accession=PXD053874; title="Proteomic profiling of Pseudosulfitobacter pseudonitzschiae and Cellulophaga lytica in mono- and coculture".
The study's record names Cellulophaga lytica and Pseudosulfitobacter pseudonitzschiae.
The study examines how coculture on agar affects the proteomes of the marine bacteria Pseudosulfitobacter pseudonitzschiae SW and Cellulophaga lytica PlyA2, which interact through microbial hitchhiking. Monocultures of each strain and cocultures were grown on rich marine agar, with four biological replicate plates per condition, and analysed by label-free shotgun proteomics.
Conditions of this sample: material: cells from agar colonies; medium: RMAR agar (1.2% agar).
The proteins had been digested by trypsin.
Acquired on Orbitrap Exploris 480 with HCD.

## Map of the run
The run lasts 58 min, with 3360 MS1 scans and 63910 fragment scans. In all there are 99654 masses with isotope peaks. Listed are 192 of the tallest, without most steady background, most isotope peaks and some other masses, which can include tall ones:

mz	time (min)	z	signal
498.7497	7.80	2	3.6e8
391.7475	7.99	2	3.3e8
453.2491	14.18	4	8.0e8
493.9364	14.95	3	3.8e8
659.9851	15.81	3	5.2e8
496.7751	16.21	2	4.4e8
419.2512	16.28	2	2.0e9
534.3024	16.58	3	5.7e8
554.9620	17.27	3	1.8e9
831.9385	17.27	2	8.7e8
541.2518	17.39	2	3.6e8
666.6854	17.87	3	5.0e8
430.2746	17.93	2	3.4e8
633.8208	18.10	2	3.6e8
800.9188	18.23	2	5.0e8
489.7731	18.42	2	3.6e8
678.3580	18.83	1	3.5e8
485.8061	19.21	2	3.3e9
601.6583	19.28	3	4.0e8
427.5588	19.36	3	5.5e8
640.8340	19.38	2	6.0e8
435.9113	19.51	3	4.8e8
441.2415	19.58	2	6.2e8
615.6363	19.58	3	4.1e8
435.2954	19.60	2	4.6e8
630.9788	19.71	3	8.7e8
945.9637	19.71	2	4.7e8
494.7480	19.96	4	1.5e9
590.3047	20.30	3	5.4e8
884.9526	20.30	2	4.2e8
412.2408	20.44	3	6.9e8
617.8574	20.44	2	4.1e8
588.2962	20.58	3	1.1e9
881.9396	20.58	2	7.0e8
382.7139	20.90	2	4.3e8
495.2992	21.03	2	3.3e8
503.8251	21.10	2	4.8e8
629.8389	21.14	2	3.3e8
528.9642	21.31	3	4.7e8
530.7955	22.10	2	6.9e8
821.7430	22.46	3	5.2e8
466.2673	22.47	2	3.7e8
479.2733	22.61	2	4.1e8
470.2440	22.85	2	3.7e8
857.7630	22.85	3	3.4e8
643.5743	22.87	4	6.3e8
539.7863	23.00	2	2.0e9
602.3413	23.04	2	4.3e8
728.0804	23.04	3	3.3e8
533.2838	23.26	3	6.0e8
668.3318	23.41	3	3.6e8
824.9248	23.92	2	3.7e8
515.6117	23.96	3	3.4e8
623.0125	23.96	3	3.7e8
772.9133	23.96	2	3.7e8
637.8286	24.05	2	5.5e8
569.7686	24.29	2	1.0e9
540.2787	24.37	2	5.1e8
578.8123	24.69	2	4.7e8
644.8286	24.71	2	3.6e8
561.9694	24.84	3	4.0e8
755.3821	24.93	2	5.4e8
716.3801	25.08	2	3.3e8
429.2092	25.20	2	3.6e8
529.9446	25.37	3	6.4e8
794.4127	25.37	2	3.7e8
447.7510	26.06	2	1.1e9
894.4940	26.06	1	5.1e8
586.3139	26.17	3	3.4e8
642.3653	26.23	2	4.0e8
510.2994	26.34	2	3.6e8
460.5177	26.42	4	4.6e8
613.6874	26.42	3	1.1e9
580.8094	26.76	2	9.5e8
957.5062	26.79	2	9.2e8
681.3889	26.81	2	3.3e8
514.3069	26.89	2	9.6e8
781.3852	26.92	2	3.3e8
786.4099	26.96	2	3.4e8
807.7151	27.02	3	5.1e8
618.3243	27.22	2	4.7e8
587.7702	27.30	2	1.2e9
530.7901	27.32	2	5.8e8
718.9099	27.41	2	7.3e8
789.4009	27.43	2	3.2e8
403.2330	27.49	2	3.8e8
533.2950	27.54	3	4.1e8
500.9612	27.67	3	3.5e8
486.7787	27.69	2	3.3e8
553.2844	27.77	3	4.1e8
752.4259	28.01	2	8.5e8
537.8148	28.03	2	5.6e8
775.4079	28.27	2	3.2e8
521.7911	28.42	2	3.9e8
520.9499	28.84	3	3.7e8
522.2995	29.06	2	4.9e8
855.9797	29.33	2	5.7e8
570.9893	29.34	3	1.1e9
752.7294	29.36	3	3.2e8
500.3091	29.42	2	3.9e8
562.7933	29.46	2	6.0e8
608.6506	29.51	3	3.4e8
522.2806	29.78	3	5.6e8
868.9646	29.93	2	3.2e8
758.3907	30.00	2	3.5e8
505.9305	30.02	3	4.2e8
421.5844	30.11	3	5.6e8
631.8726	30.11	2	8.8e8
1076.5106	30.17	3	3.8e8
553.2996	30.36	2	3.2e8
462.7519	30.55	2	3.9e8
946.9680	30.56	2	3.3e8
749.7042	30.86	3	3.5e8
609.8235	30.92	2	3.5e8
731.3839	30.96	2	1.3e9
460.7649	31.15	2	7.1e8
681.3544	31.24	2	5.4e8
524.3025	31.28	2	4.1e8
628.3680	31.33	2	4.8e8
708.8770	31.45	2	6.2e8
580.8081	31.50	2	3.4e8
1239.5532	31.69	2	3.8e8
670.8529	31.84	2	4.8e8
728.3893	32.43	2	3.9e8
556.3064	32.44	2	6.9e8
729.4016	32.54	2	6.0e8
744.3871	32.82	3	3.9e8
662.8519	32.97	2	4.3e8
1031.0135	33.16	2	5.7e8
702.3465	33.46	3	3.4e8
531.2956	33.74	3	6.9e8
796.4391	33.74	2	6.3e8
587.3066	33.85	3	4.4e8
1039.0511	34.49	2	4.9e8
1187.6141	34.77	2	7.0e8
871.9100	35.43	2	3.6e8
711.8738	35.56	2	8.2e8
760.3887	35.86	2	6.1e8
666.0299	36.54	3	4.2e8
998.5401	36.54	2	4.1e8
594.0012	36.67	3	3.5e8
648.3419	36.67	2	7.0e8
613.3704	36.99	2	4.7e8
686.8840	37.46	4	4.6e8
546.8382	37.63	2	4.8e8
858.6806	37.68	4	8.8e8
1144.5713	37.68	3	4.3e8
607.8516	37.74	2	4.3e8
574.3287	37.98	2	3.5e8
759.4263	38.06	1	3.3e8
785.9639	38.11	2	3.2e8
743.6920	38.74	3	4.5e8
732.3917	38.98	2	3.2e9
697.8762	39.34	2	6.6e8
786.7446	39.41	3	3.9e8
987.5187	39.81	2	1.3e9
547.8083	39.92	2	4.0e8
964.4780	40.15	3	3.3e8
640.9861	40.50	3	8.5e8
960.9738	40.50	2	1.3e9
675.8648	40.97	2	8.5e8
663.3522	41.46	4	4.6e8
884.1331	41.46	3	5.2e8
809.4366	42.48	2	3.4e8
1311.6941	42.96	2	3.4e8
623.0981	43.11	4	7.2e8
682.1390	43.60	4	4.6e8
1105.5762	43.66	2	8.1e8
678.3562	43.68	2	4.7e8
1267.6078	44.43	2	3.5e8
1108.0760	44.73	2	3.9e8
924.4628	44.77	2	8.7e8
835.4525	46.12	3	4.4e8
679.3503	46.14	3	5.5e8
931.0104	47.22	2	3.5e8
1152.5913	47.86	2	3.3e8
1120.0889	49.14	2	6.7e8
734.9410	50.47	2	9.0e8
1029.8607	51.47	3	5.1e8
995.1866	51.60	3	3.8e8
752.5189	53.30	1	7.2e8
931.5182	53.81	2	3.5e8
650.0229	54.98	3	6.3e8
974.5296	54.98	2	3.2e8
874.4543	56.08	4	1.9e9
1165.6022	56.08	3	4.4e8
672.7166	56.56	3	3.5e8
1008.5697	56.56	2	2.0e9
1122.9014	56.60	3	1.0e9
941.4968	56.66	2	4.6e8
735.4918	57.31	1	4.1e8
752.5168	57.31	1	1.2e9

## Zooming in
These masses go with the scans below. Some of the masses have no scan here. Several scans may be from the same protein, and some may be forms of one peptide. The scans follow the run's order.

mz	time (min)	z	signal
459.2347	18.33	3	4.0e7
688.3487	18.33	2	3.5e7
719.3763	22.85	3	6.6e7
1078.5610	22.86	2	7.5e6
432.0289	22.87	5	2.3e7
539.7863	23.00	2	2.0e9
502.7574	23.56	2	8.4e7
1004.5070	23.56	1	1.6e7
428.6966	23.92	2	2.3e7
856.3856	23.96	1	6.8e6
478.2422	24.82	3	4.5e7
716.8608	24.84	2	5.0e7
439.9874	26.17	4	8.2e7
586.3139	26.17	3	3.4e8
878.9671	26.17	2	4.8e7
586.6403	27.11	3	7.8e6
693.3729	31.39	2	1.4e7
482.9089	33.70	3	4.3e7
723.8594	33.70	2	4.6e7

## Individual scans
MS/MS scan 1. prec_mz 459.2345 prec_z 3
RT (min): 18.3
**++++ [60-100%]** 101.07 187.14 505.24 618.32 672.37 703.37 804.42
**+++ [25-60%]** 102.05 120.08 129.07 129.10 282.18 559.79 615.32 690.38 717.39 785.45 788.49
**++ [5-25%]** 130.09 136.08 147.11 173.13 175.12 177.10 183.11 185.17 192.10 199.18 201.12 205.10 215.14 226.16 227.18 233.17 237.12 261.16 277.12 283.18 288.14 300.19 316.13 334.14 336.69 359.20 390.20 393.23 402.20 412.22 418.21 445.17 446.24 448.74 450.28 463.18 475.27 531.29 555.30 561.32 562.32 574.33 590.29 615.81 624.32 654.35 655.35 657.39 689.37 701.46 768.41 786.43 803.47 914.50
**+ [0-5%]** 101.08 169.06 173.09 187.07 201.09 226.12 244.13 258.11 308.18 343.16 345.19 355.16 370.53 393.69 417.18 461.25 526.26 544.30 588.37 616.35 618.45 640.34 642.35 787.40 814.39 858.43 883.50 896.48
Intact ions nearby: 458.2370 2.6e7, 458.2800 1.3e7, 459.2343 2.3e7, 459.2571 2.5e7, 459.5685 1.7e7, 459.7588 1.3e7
Top hit: GAEGFEIGPKENK
Estimated confidence: 99%
Protein: Cyclohex-1-ene-1-carbonyl-CoA dehydrogenase (Celly_2036, F0RDU7)
Assignments: 101.07 a2, 102.05 imm E, 120.08 imm F, 129.07 b2, 129.10 y1-H2O, 130.09 y1-NH3, 147.11 y1, 244.13 y2-NH3, 258.11 b3, 261.16 y2, 283.18 int. GPK, 308.18 y5++, 316.13 int. EGF-H2O, 334.14 int. EGF, 336.69 y6++, 390.20 y3, 393.23 y7++, 412.22 int. GPKE, 448.74 y8-H2O++, 463.18 int. EGFE, 531.29 y9++, 559.79 y10++, 624.32 y11++, 654.35 y6-H2O, 655.35 y6-NH3, 672.37 y6, 785.45 y7, 896.48 y8-H2O, 914.50 y8

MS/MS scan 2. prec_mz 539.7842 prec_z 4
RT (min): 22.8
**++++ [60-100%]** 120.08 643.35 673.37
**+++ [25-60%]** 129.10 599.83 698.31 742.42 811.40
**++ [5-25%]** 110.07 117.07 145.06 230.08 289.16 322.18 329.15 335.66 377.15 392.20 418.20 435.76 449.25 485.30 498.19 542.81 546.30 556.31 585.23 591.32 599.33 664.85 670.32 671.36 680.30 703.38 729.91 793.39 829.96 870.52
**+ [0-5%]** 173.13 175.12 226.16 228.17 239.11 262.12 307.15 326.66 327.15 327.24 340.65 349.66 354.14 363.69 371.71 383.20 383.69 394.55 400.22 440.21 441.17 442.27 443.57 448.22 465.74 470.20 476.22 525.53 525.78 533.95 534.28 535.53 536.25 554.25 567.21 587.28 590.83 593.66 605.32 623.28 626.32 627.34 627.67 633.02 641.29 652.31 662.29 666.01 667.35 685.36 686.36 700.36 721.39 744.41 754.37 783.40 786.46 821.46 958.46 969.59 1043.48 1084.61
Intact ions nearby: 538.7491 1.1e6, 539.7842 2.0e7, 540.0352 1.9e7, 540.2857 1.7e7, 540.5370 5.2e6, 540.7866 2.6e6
Top hit: GSDTHSLIFNDVKVPKENR
Estimated confidence: 99%
Protein: Cyclohex-1-ene-1-carbonyl-CoA dehydrogenase (Celly_2036, F0RDU7)
Assignments: 110.07 imm H, 117.07 a2, 120.08 imm F, 145.06 b2, 175.12 y1, 226.16 int. PK, 228.17 int. VK, 230.08 int. ND, 239.11 int. TH, 262.12 int. FN, 289.16 y2, 322.18 y5++, 327.24 int. VKV, 329.15 int. NDV, 340.65 b7-H2O++, 349.66 b7++, 354.14 int. DTH, 371.71 y6++, 377.15 int. FND, 400.22 y10+++, 418.20 y3, 435.76 y7++, 442.27 int. DVKV, 449.25 y11+++, 470.20 a5, 476.22 int. FNDV, 485.30 y8++, 498.19 b5, 525.53 y18++++, 525.78 y18++++ 13C, 535.53 prec-NH3++++, 542.81 y9++, 546.30 y4, 585.23 b6, 590.83 y10-H2O++, 591.32 y10-NH3++, 599.33 y15+++, 599.83 y10++, 626.32 y5-NH3, 633.02 y16+++, 643.35 y5, 664.85 y11-NH3++, 670.32 a7, 671.36 y17+++, 673.37 y11++, 680.30 b7-H2O, 698.31 b7, 721.39 y12-NH3++, 729.91 y12++, 742.42 y6, 783.40 a8, 786.46 y13++, 793.39 b8-H2O, 811.40 b8, 821.46 y14-NH3++, 829.96 y14++, 870.52 y7, 958.46 b9, 969.59 y8, 1084.61 y9

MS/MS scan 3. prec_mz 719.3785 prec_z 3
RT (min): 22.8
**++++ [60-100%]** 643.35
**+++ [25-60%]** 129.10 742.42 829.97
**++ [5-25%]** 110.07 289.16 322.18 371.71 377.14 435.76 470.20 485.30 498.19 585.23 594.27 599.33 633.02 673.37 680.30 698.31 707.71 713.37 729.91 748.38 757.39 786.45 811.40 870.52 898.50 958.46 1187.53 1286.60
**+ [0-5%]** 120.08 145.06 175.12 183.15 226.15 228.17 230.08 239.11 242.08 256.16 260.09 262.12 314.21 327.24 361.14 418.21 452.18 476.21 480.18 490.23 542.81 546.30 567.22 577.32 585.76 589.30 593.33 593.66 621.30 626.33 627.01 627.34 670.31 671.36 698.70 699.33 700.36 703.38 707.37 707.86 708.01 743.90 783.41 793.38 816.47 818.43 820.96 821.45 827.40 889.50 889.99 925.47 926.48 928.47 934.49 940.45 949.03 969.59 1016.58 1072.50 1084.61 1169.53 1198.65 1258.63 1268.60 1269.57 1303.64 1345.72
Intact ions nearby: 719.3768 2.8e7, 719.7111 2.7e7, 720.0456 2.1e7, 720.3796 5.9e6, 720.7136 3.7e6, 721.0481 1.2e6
Same neutral mass as scan 2, at another charge and at about the same time. The peaks in common include scan 2's y9, y9++, y11++, y12++, y13++, y14++, y16+++ and y17+++.
Top hit: GSDTHSLIFNDVKVPKENR
Estimated confidence: 99%
Protein: Cyclohex-1-ene-1-carbonyl-CoA dehydrogenase (Celly_2036, F0RDU7)
Assignments: 110.07 imm H, 120.08 imm F, 145.06 b2, 175.12 y1, 226.15 int. PK, 228.17 int. VK, 230.08 int. ND, 239.11 int. TH, 242.08 b3-H2O, 260.09 b3, 262.12 int. FN, 289.16 y2, 314.21 int. SLI, 322.18 y5++, 327.24 int. VKV, 361.14 b4, 371.71 y6++, 377.14 int. FND, 418.21 y3, 435.76 y7++, 470.20 a5, 476.21 int. FNDV, 480.18 b5-H2O, 485.30 y8++, 490.23 int. IFND, 498.19 b5, 542.81 y9++, 546.30 y4, 567.22 b6-H2O, 585.23 b6, 585.76 b11-NH3++, 594.27 b11++, 626.33 y5-NH3, 633.02 y16+++, 643.35 y5, 670.31 a7, 671.36 y17+++, 673.37 y11++, 680.30 b7-H2O, 698.31 b7, 700.36 y18+++, 707.86 b13++, 713.37 prec-H2O+++, 729.91 y12++, 742.42 y6, 748.38 b14-H2O++, 757.39 b14++, 783.41 a8, 786.45 y13++, 793.38 b8-H2O, 811.40 b8, 820.96 y14-H2O++, 821.45 y14-NH3++, 829.97 y14++, 870.52 y7, 889.50 y15-H2O++, 889.99 y15-NH3++, 898.50 y15++, 925.47 b17-H2O++, 934.49 b17++, 940.45 b9-H2O, 949.03 y16++, 958.46 b9, 969.59 y8, 1072.50 b10, 1084.61 y9, 1169.53 b11-H2O, 1187.53 b11, 1198.65 y10, 1268.60 b12-H2O, 1269.57 b12-NH3, 1286.60 b12, 1345.72 y11

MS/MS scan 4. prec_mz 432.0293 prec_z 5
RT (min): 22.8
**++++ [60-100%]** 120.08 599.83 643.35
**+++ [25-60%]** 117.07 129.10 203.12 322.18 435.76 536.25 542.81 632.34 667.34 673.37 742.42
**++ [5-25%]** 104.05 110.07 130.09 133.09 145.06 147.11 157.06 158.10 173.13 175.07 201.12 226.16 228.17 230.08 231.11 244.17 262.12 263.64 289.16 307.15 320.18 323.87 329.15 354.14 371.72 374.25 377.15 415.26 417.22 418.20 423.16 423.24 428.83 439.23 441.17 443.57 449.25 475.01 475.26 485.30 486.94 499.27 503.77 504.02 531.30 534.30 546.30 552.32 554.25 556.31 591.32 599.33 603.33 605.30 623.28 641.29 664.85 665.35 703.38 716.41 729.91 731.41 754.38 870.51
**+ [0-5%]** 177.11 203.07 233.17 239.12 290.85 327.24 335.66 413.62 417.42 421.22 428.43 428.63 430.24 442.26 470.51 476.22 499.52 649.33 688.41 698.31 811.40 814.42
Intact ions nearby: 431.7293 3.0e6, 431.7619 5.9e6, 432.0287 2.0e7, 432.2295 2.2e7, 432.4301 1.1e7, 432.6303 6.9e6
The same neutral mass as scan 2, in a different charge state and at about the same time. The peaks in common include scan 2's y7++, y8++, y9++, y10++, y11++, y11+++, y12++ and y15+++.
Top hit: GSDTHSLIFNDVKVPKENR
Estimated confidence: 99%
Protein: Cyclohex-1-ene-1-carbonyl-CoA dehydrogenase (Celly_2036, F0RDU7)
Assignments: 110.07 imm H, 117.07 a2, 120.08 imm F, 145.06 b2, 173.13 int. SL-CO, 175.07 int. SD-CO, 201.12 int. SL, 203.07 int. SD, 226.16 int. PK, 228.17 int. VK, 230.08 int. ND, 239.12 int. TH, 262.12 int. FN, 289.16 y2, 290.85 y7+++, 322.18 y5++, 323.87 y8+++, 327.24 int. VKV, 329.15 int. NDV, 354.14 int. DTH, 371.72 y6++, 377.15 int. FND, 418.20 y3, 428.43 prec-H2O^5, 428.63 prec-NH3^5, 428.83 prec-NH3^5 13C, 435.76 y7++, 439.23 int. THSL, 441.17 int. SDTH, 442.26 int. DVKV, 449.25 y11+++, 476.22 int. FNDV, 485.30 y8++, 486.94 y12+++, 534.30 y9-NH3++, 542.81 y9++, 546.30 y4, 591.32 y10-NH3++, 599.33 y15+++, 599.83 y10++, 643.35 y5, 664.85 y11-NH3++, 665.35 y11-NH3++ 13C, 673.37 y11++, 698.31 b7, 729.91 y12++, 742.42 y6, 811.40 b8

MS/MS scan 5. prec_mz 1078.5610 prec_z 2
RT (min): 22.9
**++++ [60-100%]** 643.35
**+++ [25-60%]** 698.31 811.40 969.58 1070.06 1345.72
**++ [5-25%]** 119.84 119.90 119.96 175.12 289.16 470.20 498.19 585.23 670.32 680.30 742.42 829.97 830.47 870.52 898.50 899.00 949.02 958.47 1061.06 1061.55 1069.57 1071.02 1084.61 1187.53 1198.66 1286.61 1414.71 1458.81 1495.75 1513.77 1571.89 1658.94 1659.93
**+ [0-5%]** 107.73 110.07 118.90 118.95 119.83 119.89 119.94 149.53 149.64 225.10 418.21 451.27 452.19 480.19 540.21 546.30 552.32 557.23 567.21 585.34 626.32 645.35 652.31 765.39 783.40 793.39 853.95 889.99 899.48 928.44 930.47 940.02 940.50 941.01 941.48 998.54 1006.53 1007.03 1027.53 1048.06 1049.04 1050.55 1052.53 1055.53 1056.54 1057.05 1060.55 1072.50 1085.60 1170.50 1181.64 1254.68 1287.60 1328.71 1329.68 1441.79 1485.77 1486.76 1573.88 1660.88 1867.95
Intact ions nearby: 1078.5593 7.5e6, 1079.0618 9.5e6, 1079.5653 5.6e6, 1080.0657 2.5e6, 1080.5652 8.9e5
Same neutral mass as scan 2, in a different charge state and at about the same time. Shared peaks include that scan's y3, y4, y5, y6, y7, y8, y9 and y14++.
Top hit: GSDTHSLIFNDVKVPKENR
Estimated confidence: 99%
Protein: Cyclohex-1-ene-1-carbonyl-CoA dehydrogenase (Celly_2036, F0RDU7)
Assignments: 110.07 imm H, 175.12 y1, 225.10 int. HS, 289.16 y2, 418.21 y3, 451.27 int. HSLI, 470.20 a5, 480.19 b5-H2O, 498.19 b5, 546.30 y4, 557.23 a6, 567.21 b6-H2O, 585.23 b6, 626.32 y5-NH3, 643.35 y5, 670.32 a7, 680.30 b7-H2O, 698.31 b7, 742.42 y6, 783.40 a8, 793.39 b8-H2O, 811.40 b8, 829.97 y14++, 830.47 y14++ 13C, 870.52 y7, 889.99 y15-NH3++, 898.50 y15++, 899.00 y15++ 13C, 930.47 a9, 940.02 y16-H2O++, 949.02 y16++, 958.47 b9, 969.58 y8, 1006.53 y17++, 1007.03 y17++ 13C, 1070.06 prec-NH3++, 1072.50 b10, 1084.61 y9, 1170.50 b11-NH3, 1187.53 b11, 1198.66 y10, 1286.61 b12, 1345.72 y11, 1414.71 b13, 1441.79 y12-NH3, 1458.81 y12, 1485.77 a14, 1495.75 b14-H2O, 1513.77 b14, 1571.89 y13, 1658.94 y14, 1659.93 y14 13C, 1867.95 b17

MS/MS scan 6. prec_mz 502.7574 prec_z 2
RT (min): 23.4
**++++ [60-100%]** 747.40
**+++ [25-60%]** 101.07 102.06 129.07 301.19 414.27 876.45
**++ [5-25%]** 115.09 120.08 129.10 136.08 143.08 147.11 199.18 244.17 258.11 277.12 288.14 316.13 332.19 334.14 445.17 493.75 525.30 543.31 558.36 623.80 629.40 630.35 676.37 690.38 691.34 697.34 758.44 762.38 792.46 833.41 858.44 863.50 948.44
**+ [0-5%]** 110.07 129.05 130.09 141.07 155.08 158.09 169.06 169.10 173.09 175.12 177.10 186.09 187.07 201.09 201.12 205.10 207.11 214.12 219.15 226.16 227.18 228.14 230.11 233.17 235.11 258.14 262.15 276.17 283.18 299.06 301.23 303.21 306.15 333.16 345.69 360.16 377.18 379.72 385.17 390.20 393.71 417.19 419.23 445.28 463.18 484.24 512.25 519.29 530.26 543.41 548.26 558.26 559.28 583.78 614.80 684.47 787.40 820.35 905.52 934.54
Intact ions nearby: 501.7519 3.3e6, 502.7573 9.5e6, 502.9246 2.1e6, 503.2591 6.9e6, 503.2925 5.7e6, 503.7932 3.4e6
Compared with scan 1, this peptide measures about 371.18 Da lighter. The peaks in common include scan 1's b2, b3 and y1. Moved by the same mass, divided by the ion's charge: scan 1's y6 to 301.19 (y3 here), y7 to 414.27 (y4 here), y8 to 543.31 (y5 here), y9++ to 345.69 (y6++ here).
Top hit: GAEGFEIGPK
Estimated confidence: 99%
Protein: Cyclohex-1-ene-1-carbonyl-CoA dehydrogenase (Celly_2036, F0RDU7)
Assignments: 101.07 a2, 102.06 imm E, 120.08 imm F, 129.07 b2, 129.10 y1-H2O, 130.09 y1-NH3, 147.11 y1, 155.08 int. GP, 169.06 int. EG-H2O, 173.09 int. AE-CO, 177.10 int. GF-CO, 187.07 int. EG, 201.09 int. AE, 205.10 int. GF, 226.16 y2-H2O, 230.11 a3, 244.17 y2, 258.11 b3, 277.12 int. FE, 283.18 y3-H2O, 301.19 y3, 316.13 int. EGF-H2O, 334.14 int. EGF, 345.69 y6++, 390.20 int. FEI, 414.27 y4, 463.18 int. EGFE, 493.75 prec-H2O++, 525.30 y5-H2O, 543.31 y5, 690.38 y6, 747.40 y7, 858.44 y8-H2O, 876.45 y8

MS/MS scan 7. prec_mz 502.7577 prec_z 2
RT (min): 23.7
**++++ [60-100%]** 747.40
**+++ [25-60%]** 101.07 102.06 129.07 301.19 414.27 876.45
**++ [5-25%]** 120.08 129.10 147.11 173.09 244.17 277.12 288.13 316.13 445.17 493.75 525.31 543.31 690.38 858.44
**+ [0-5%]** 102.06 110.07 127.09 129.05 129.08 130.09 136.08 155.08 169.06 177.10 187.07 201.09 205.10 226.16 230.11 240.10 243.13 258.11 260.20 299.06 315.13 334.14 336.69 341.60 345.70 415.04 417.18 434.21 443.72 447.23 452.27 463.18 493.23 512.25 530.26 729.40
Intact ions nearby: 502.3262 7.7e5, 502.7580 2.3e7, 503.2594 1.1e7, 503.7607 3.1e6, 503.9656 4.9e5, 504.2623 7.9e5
The same precursor as scan 6 and at about the same time. The peaks in common include that scan's y2, y3, y4, y5, y6, y6++, y7 and y8.
Top hit: GAEGFEIGPK
Estimated confidence: 99%
Protein: Cyclohex-1-ene-1-carbonyl-CoA dehydrogenase (Celly_2036, F0RDU7)
Assignments: 101.07 a2, 102.06 imm E, 120.08 imm F, 127.09 int. GP-CO, 129.07 b2, 129.10 y1-H2O, 130.09 y1-NH3, 147.11 y1, 155.08 int. GP, 169.06 int. EG-H2O, 173.09 int. AE-CO, 177.10 int. GF-CO, 187.07 int. EG, 201.09 int. AE, 205.10 int. GF, 226.16 y2-H2O, 230.11 a3, 240.10 b3-H2O, 243.13 int. EI, 244.17 y2, 258.11 b3, 277.12 int. FE, 301.19 y3, 315.13 b4, 316.13 int. EGF-H2O, 334.14 int. EGF, 336.69 y6-H2O++, 345.70 y6++, 414.27 y4, 447.23 int. GFEI, 463.18 int. EGFE, 493.75 prec-H2O++, 525.31 y5-H2O, 543.31 y5, 690.38 y6, 729.40 y7-H2O, 747.40 y7, 858.44 y8-H2O, 876.45 y8

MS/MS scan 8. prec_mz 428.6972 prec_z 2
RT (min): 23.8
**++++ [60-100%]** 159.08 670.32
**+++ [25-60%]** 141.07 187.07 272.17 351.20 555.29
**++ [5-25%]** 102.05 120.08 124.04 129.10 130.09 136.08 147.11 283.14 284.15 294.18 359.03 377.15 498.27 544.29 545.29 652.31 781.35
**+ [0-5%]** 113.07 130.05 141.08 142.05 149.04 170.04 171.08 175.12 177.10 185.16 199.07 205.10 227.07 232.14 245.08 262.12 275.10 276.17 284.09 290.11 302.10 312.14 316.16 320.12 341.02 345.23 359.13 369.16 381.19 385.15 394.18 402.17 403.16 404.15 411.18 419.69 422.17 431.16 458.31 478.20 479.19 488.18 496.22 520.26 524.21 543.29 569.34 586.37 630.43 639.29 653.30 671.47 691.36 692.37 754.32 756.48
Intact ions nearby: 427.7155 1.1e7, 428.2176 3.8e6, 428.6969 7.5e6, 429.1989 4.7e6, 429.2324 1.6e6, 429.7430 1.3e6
Top hit: GEDGFGFK
Estimated confidence: 99%
Protein: Cyclohex-1-ene-1-carbonyl-CoA dehydrogenase (Celly_2036, F0RDU7)
Assignments: 102.05 imm E, 120.08 imm F, 129.10 y1-H2O, 130.09 y1-NH3, 147.11 y1, 159.08 a2, 177.10 int. GF-CO, 187.07 b2, 205.10 int. GF, 227.07 int. ED-H2O, 245.08 int. ED, 262.12 int. GFG, 276.17 y2-H2O, 284.09 b3-H2O, 294.18 y2, 302.10 b3, 320.12 int. DGF, 351.20 y3, 377.15 int. DGFG, 419.69 prec-H2O++, 488.18 b5-H2O, 498.27 y4, 555.29 y5, 652.31 y6-H2O, 670.32 y6, 781.35 y7-H2O

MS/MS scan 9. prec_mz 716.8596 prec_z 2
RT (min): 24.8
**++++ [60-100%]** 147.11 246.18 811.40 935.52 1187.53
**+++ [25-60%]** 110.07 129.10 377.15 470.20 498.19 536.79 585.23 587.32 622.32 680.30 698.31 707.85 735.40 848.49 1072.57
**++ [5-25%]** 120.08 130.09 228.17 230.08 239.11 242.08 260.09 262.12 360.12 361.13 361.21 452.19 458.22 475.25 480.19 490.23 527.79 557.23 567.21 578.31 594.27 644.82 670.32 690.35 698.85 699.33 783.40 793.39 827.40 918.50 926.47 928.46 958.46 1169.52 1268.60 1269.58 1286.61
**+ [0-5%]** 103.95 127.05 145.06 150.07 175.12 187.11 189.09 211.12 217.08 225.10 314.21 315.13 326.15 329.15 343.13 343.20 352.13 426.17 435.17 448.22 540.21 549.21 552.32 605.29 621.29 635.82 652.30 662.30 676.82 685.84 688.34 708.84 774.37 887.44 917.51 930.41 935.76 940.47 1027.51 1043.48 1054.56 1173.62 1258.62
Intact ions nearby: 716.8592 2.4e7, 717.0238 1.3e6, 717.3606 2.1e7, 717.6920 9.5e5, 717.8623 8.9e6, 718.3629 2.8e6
Against scan 5, this peptide measures about 723.40 Da lighter. Recurring here: that scan's b5, b6, b7, b8, b9, b11 and b12. Moved by the same mass: scan 5's y7 to 147.11 (y1 here), y8 to 246.18 (y2 here), y9 to 361.21 (y3 here), y10 to 475.25 (y4 here), y11 to 622.32 (y5 here).
Top hit: GSDTHSLIFNDVK
Estimated confidence: 99%
Protein: Cyclohex-1-ene-1-carbonyl-CoA dehydrogenase (Celly_2036, F0RDU7)
Assignments: 110.07 imm H, 120.08 imm F, 127.05 b2-H2O, 129.10 y1-H2O, 130.09 y1-NH3, 145.06 b2, 147.11 y1, 189.09 int. DT-CO, 211.12 int. TH-CO, 217.08 int. DT, 225.10 int. HS, 228.17 y2-H2O, 230.08 int. ND, 239.11 int. TH, 242.08 b3-H2O, 246.18 y2, 260.09 b3, 262.12 int. FN, 314.21 int. SLI, 326.15 int. THS, 329.15 int. NDV, 343.13 b4-H2O, 343.20 y3-H2O, 361.13 b4, 361.21 y3, 377.15 int. FND, 458.22 y4-NH3, 470.20 a5, 475.25 y4, 480.19 b5-H2O, 490.23 int. IFND, 498.19 b5, 527.79 y9-H2O++, 536.79 y9++, 557.23 a6, 567.21 b6-H2O, 578.31 y10-H2O++, 585.23 b6, 587.32 y10++, 594.27 b11++, 605.29 y5-NH3, 622.32 y5, 635.82 y11-H2O++, 644.82 y11++, 670.32 a7, 680.30 b7-H2O, 688.34 y12++, 698.31 b7, 707.85 prec-H2O++, 735.40 y6, 783.40 a8, 793.39 b8-H2O, 811.40 b8, 848.49 y7, 917.51 y8-H2O, 918.50 y8-NH3, 935.52 y8, 940.47 b9-H2O, 958.46 b9, 1054.56 y9-H2O, 1072.57 y9, 1169.52 b11-H2O, 1173.62 y10, 1187.53 b11, 1268.60 b12-H2O, 1269.58 b12-NH3, 1286.61 b12

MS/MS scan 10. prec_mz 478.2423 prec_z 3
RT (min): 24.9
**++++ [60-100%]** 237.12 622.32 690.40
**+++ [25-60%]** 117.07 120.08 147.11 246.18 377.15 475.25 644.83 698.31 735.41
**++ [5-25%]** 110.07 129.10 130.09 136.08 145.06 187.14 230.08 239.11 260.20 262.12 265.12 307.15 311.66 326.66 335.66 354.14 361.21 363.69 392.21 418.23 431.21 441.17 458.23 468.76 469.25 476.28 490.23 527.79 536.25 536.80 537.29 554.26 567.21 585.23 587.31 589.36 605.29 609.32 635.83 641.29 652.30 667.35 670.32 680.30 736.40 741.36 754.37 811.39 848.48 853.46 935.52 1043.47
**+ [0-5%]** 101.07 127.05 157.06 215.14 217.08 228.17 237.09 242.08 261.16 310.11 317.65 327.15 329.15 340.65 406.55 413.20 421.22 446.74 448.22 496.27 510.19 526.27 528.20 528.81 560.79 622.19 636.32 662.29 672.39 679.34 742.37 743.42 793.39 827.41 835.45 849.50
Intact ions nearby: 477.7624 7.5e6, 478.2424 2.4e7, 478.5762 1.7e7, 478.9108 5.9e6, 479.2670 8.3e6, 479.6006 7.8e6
Same neutral mass as scan 9, at another charge and at about the same time. The peaks in common include scan 9's y4, y5, y6, y7, y8, y9++, y10++ and y11++.
Top hit: GSDTHSLIFNDVK
Estimated confidence: 99%
Protein: Cyclohex-1-ene-1-carbonyl-CoA dehydrogenase (Celly_2036, F0RDU7)
Assignments: 110.07 imm H, 117.07 a2, 120.08 imm F, 127.05 b2-H2O, 129.10 y1-H2O, 130.09 y1-NH3, 145.06 b2, 147.11 y1, 217.08 int. DT, 228.17 y2-H2O, 230.08 int. ND, 239.11 int. TH, 242.08 b3-H2O, 246.18 y2, 261.16 int. IF, 262.12 int. FN, 311.66 y5++, 329.15 int. NDV, 340.65 b7-H2O++, 354.14 int. DTH, 361.21 y3, 377.15 int. FND, 441.17 int. SDTH, 458.23 y4-NH3, 475.25 y4, 490.23 int. IFND, 527.79 y9-H2O++, 536.80 y9++, 567.21 b6-H2O, 585.23 b6, 587.31 y10++, 605.29 y5-NH3, 622.32 y5, 635.83 y11-H2O++, 636.32 y11-NH3++, 644.83 y11++, 670.32 a7, 679.34 y12-H2O++, 680.30 b7-H2O, 698.31 b7, 735.41 y6, 793.39 b8-H2O, 811.39 b8, 848.48 y7, 935.52 y8

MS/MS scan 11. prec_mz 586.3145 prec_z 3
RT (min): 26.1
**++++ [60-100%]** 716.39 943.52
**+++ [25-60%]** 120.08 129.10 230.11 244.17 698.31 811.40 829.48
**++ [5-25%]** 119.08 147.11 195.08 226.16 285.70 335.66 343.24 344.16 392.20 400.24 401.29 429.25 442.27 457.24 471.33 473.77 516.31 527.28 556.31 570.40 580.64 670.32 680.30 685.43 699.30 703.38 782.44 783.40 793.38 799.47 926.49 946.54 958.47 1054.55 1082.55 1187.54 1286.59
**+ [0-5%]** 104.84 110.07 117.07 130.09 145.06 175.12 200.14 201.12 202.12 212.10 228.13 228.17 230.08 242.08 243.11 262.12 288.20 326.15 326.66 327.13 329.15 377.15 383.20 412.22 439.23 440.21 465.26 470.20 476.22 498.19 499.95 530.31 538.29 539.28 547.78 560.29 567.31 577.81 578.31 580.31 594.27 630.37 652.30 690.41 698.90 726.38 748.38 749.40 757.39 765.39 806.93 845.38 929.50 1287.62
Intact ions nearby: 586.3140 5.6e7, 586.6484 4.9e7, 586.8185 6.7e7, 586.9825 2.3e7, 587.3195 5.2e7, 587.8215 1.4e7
Compared with scan 10, this peptide measures about 324.22 Da heavier. Shared peaks include scan 10's b2, b7, b8 and y1. Moved by the same mass, divided by the ion's charge: scan 10's y2 to 570.40 (y5 here), y3 to 685.43 (y6 here), y4 to 799.47 (y7 here), y5 to 946.54 (y8 here), y5++ to 473.77 (y8++ here).
Top hit: GSDTHSLIFNDVKVPK
Estimated confidence: 99%
Protein: Cyclohex-1-ene-1-carbonyl-CoA dehydrogenase (Celly_2036, F0RDU7)
Assignments: 110.07 imm H, 117.07 a2, 120.08 imm F, 129.10 y1-H2O, 130.09 y1-NH3, 145.06 b2, 147.11 y1, 226.16 y2-H2O, 242.08 b3-H2O, 244.17 y2, 285.70 y5++, 326.15 int. THS, 329.15 int. NDV, 343.24 y3, 377.15 int. FND, 400.24 y7++, 442.27 int. DVKV, 465.26 y8-NH3++, 470.20 a5, 471.33 y4, 473.77 y8++, 498.19 b5, 499.95 y13+++, 530.31 y9++, 538.29 y14+++, 567.31 y15+++, 570.40 y5, 580.31 prec-H2O+++, 580.64 prec-NH3+++, 594.27 b11++, 630.37 y11++, 680.30 b7-H2O, 685.43 y6, 698.31 b7, 698.90 y12++, 748.38 b14-H2O++, 757.39 b14++, 782.44 y7-NH3, 783.40 a8, 793.38 b8-H2O, 799.47 y7, 806.93 y14++, 811.40 b8, 929.50 y8-NH3, 946.54 y8, 958.47 b9, 1187.54 b11, 1286.59 b12
Another precursor seems to contribute: TQNIEADIIR, 2+, precursor 586.82. Ions: 175.12 y1, 230.11 b2, 288.20 y2, 344.16 b3, 401.29 y3, 457.24 b4, 516.31 y4, 716.39 y6, 829.48 y7, 943.52 y8

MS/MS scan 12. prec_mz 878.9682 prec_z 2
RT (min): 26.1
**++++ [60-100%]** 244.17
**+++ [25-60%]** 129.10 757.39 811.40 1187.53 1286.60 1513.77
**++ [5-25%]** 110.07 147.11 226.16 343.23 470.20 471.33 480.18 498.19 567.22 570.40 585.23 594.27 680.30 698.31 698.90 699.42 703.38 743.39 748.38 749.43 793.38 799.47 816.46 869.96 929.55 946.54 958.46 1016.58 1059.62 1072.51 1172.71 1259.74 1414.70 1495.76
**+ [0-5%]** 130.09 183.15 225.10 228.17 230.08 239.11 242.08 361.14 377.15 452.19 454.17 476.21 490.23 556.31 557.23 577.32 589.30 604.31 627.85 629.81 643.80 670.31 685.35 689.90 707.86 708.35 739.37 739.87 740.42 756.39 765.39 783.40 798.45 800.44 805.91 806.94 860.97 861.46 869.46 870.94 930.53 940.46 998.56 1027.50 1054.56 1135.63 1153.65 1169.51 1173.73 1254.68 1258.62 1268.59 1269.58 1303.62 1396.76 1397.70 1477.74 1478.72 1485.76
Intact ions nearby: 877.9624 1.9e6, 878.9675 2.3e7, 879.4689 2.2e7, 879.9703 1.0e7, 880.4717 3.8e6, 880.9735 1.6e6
The same neutral mass as scan 11, at another charge and at about the same time. Shared peaks include that scan's y2, y3, y4, y5, y7, y8, y12++ and y14++.
Top hit: GSDTHSLIFNDVKVPK
Estimated confidence: 99%
Protein: Cyclohex-1-ene-1-carbonyl-CoA dehydrogenase (Celly_2036, F0RDU7)
Assignments: 110.07 imm H, 129.10 y1-H2O, 130.09 y1-NH3, 147.11 y1, 225.10 int. HS, 226.16 y2-H2O, 228.17 int. VK, 230.08 int. ND, 239.11 int. TH, 242.08 b3-H2O, 244.17 y2, 343.23 y3, 361.14 b4, 377.15 int. FND, 470.20 a5, 471.33 y4, 476.21 int. FNDV, 480.18 b5-H2O, 490.23 int. IFND, 498.19 b5, 557.23 a6, 567.22 b6-H2O, 570.40 y5, 585.23 b6, 594.27 b11++, 643.80 b12++, 670.31 a7, 680.30 b7-H2O, 689.90 y12-H2O++, 698.31 b7, 698.90 y12++, 707.86 b13++, 740.42 y13-H2O++, 748.38 b14-H2O++, 749.43 y13++, 757.39 b14++, 783.40 a8, 793.38 b8-H2O, 799.47 y7, 805.91 b15++, 806.94 y14++, 811.40 b8, 869.96 prec-H2O++, 946.54 y8, 958.46 b9, 1059.62 y9, 1072.51 b10, 1172.71 y10, 1187.53 b11, 1259.74 y11, 1268.59 b12-H2O, 1269.58 b12-NH3, 1286.60 b12, 1414.70 b13, 1485.76 a14, 1495.76 b14-H2O, 1513.77 b14

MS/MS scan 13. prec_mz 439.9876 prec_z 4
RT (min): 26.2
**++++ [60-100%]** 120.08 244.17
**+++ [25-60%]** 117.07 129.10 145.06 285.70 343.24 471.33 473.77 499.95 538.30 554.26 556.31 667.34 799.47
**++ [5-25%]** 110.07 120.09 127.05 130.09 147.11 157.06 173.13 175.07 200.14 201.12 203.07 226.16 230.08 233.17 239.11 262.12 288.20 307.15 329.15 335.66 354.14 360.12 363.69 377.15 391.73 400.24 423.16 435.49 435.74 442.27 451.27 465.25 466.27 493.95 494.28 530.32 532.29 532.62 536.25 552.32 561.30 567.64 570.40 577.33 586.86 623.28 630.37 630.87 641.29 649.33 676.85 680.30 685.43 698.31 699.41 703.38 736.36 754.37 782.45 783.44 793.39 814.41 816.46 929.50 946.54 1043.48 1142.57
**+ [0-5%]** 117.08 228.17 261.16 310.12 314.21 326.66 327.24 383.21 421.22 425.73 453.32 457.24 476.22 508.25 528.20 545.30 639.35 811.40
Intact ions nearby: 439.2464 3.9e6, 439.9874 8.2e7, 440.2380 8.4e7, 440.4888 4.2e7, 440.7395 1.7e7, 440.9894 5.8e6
The same neutral mass as scan 11, at another charge and at about the same time. The peaks in common include scan 11's y7, y7++, y8, y8++, y9++, y11++, y13+++ and y14+++.
Top hit: GSDTHSLIFNDVKVPK
Estimated confidence: 99%
Protein: Cyclohex-1-ene-1-carbonyl-CoA dehydrogenase (Celly_2036, F0RDU7)
Assignments: 110.07 imm H, 117.07 a2, 120.08 imm F, 127.05 b2-H2O, 129.10 y1-H2O, 130.09 y1-NH3, 145.06 b2, 147.11 y1, 173.13 int. SL-CO, 175.07 int. SD-CO, 201.12 int. SL, 203.07 int. SD, 226.16 y2-H2O, 228.17 int. VK, 230.08 int. ND, 233.17 int. IF-CO, 239.11 int. TH, 244.17 y2, 261.16 int. IF, 262.12 int. FN, 285.70 y5++, 314.21 int. SLI, 327.24 int. VKV, 329.15 int. NDV, 343.24 y3, 354.14 int. DTH, 377.15 int. FND, 391.73 y7-NH3++, 400.24 y7++, 425.73 y15++++, 435.49 prec-H2O++++, 435.74 prec-H2O++++ 13C, 442.27 int. DVKV, 451.27 int. HSLI, 453.32 y4-H2O, 457.24 int. NDVK, 465.25 y8-NH3++, 466.27 y12+++, 471.33 y4, 473.77 y8++, 499.95 y13+++, 530.32 y9++, 538.30 y14+++, 570.40 y5, 586.86 y10++, 630.37 y11++, 630.87 y11++ 13C, 680.30 b7-H2O, 685.43 y6, 698.31 b7, 782.45 y7-NH3, 793.39 b8-H2O, 799.47 y7, 811.40 b8, 946.54 y8

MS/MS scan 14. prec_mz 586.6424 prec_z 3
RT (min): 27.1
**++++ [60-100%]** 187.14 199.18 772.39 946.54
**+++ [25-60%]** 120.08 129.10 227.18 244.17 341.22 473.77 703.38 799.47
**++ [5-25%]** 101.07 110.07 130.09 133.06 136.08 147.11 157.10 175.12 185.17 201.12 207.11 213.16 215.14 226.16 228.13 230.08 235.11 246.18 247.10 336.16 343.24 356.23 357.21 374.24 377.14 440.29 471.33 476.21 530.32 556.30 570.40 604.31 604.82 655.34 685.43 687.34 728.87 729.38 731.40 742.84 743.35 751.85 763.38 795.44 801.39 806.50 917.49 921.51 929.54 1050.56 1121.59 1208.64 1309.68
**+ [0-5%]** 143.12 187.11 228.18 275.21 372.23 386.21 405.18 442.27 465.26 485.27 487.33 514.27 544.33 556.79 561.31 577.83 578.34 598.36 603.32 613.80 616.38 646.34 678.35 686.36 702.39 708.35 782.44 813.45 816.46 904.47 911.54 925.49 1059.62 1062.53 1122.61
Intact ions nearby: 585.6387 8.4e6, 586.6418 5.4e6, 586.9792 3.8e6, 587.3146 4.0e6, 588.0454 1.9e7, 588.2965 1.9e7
Top hit: GSDTHSLIFNDVKVPK picked at isotope +1
Estimated confidence: 90%
Protein: Cyclohex-1-ene-1-carbonyl-CoA dehydrogenase (Celly_2036, F0RDU7)
Assignments: 110.07 imm H, 120.08 imm F, 129.10 y1-H2O, 130.09 y1-NH3, 147.11 y1, 226.16 y2-H2O, 244.17 y2, 343.24 y3, 377.14 int. FND, 442.27 int. DVKV, 465.26 y8-NH3++, 471.33 y4, 473.77 y8++, 476.21 int. FNDV, 530.32 y9++, 570.40 y5, 578.34 y10-NH3++, 685.43 y6, 782.44 y7-NH3, 799.47 y7, 946.54 y8, 1059.62 y9

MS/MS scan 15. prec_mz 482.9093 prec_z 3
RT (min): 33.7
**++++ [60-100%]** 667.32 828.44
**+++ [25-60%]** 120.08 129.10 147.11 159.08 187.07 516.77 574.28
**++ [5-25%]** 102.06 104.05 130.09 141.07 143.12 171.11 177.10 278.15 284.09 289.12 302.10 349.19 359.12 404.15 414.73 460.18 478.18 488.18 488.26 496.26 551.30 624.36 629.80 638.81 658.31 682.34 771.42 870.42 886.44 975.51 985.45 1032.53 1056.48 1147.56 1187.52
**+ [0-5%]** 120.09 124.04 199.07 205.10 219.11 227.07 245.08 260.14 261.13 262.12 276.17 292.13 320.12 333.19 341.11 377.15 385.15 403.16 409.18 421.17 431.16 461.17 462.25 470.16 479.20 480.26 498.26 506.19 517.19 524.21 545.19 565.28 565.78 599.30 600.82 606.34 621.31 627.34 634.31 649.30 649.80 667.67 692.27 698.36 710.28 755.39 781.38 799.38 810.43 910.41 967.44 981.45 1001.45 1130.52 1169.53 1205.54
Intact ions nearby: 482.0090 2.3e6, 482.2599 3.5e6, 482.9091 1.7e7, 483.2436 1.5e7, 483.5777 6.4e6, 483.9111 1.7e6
Top hit: IGEDGFGFKFAMK
Estimated confidence: 99%
Protein: Cyclohex-1-ene-1-carbonyl-CoA dehydrogenase (Celly_2036, F0RDU7)
Assignments: 102.06 imm E, 104.05 imm M, 120.08 imm F, 129.10 y1-H2O, 130.09 y1-NH3, 143.12 a2, 147.11 y1, 159.08 int. GE-CO, 171.11 b2, 177.10 int. GF-CO, 187.07 int. GE, 205.10 int. GF, 219.11 int. FA, 227.07 int. ED-H2O, 245.08 int. ED, 260.14 y2-H2O, 261.13 y2-NH3, 262.12 int. GFG, 276.17 int. FK, 278.15 y2, 284.09 int. GED-H2O, 302.10 int. GED, 320.12 int. DGF, 333.19 int. GFK, 349.19 y3, 359.12 int. GEDG, 377.15 int. DGFG, 409.18 int. GFGF, 414.73 y7++, 480.26 int. FGFK, 488.26 y8++, 496.26 y4, 516.77 y9++, 565.28 y10-H2O++, 565.78 y10-H2O++ 13C, 574.28 y10++, 624.36 y5, 629.80 y11-H2O++, 638.81 y11++, 658.31 y12-H2O++, 667.32 y12++, 771.42 y6, 828.44 y7, 975.51 y8, 1032.53 y9, 1147.56 y10

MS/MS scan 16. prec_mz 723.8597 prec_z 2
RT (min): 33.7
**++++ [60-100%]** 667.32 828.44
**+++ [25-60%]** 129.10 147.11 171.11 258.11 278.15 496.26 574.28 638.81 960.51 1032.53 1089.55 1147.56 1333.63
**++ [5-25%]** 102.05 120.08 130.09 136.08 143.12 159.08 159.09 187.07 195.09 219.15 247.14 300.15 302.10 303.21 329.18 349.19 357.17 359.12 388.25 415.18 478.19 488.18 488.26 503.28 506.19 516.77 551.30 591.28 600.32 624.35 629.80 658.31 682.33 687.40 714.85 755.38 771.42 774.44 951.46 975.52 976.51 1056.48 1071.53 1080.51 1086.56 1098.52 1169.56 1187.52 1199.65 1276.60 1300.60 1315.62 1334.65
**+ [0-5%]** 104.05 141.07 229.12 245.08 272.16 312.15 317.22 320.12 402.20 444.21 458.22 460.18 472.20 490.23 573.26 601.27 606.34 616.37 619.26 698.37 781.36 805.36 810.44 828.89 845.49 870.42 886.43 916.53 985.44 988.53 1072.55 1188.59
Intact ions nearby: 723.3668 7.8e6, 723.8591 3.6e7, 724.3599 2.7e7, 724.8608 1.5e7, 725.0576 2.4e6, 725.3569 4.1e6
Same neutral mass as scan 15, in a different charge state and at about the same time. Shared peaks include scan 15's y8, y8++, y9, y9++, y10, y10++, y11++ and y12++.
Top hit: IGEDGFGFKFAMK
Estimated confidence: 99%
Protein: Cyclohex-1-ene-1-carbonyl-CoA dehydrogenase (Celly_2036, F0RDU7)
Assignments: 102.05 imm E, 104.05 imm M, 120.08 imm F, 129.10 y1-H2O, 130.09 y1-NH3, 143.12 a2, 147.11 y1, 171.11 b2, 245.08 int. ED, 272.16 a3, 278.15 y2, 300.15 b3, 302.10 int. GED, 320.12 int. DGF, 349.19 y3, 359.12 int. GEDG, 415.18 b4, 444.21 a5, 472.20 b5, 488.26 y8++, 496.26 y4, 516.77 y9++, 574.28 y10++, 591.28 a6, 601.27 b6-H2O, 619.26 b6, 624.35 y5, 629.80 y11-H2O++, 638.81 y11++, 658.31 y12-H2O++, 667.32 y12++, 714.85 prec-H2O++, 771.42 y6, 828.44 y7, 951.46 b9, 975.52 y8, 1032.53 y9, 1080.51 b10-H2O, 1098.52 b10, 1147.56 y10, 1169.56 b11, 1276.60 y11, 1300.60 b12, 1315.62 y12-H2O, 1333.63 y12
Another precursor seems to contribute: GEAVEWSALDAAVK, 2+, precursor 723.37. Ions: 187.07 b2, 258.11 b3, 317.22 y3, 357.17 b4, 388.25 y4, 503.28 y5, 616.37 y6, 687.40 y7, 774.44 y8, 960.51 y9, 1089.55 y10

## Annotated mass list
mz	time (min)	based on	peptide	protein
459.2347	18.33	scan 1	GAEGFEIGPKENK	Cyclohex-1-ene-1-carbonyl-CoA dehydrogenase (F0RDU7)
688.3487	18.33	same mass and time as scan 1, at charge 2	GAEGFEIGPKENK	Cyclohex-1-ene-1-carbonyl-CoA dehydrogenase (F0RDU7)
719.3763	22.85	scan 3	GSDTHSLIFNDVKVPKENR	Cyclohex-1-ene-1-carbonyl-CoA dehydrogenase (F0RDU7)
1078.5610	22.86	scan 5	GSDTHSLIFNDVKVPKENR	Cyclohex-1-ene-1-carbonyl-CoA dehydrogenase (F0RDU7)
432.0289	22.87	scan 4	GSDTHSLIFNDVKVPKENR	Cyclohex-1-ene-1-carbonyl-CoA dehydrogenase (F0RDU7)
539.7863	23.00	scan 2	GSDTHSLIFNDVKVPKENR	Cyclohex-1-ene-1-carbonyl-CoA dehydrogenase (F0RDU7)
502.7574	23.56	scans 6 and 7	GAEGFEIGPK	Cyclohex-1-ene-1-carbonyl-CoA dehydrogenase (F0RDU7)
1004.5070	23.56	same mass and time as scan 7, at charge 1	GAEGFEIGPK	Cyclohex-1-ene-1-carbonyl-CoA dehydrogenase (F0RDU7)
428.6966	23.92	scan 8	GEDGFGFK	Cyclohex-1-ene-1-carbonyl-CoA dehydrogenase (F0RDU7)
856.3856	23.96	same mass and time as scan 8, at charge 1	GEDGFGFK	Cyclohex-1-ene-1-carbonyl-CoA dehydrogenase (F0RDU7)
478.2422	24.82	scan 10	GSDTHSLIFNDVK	Cyclohex-1-ene-1-carbonyl-CoA dehydrogenase (F0RDU7)
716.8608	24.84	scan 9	GSDTHSLIFNDVK	Cyclohex-1-ene-1-carbonyl-CoA dehydrogenase (F0RDU7)
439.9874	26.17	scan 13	GSDTHSLIFNDVKVPK	Cyclohex-1-ene-1-carbonyl-CoA dehydrogenase (F0RDU7)
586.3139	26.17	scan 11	GSDTHSLIFNDVKVPK	Cyclohex-1-ene-1-carbonyl-CoA dehydrogenase (F0RDU7)
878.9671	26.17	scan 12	GSDTHSLIFNDVKVPK	Cyclohex-1-ene-1-carbonyl-CoA dehydrogenase (F0RDU7)
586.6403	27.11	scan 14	GSDTHSLIFNDVKVPK picked at isotope +1	Cyclohex-1-ene-1-carbonyl-CoA dehydrogenase (F0RDU7)
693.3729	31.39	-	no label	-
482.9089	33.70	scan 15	IGEDGFGFKFAMK	Cyclohex-1-ene-1-carbonyl-CoA dehydrogenase (F0RDU7)
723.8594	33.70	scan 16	IGEDGFGFKFAMK	Cyclohex-1-ene-1-carbonyl-CoA dehydrogenase (F0RDU7)

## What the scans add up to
- Scans 1, 2, 3, 4, 5, 6, 7, 8, 9, 10, 11, 12, 13, 14, 15 and 16: 7 peptides of Cyclohex-1-ene-1-carbonyl-CoA dehydrogenase (Celly_2036, F0RDU7). These scans cover residues 189-201 and 206-237 of its 380 residues.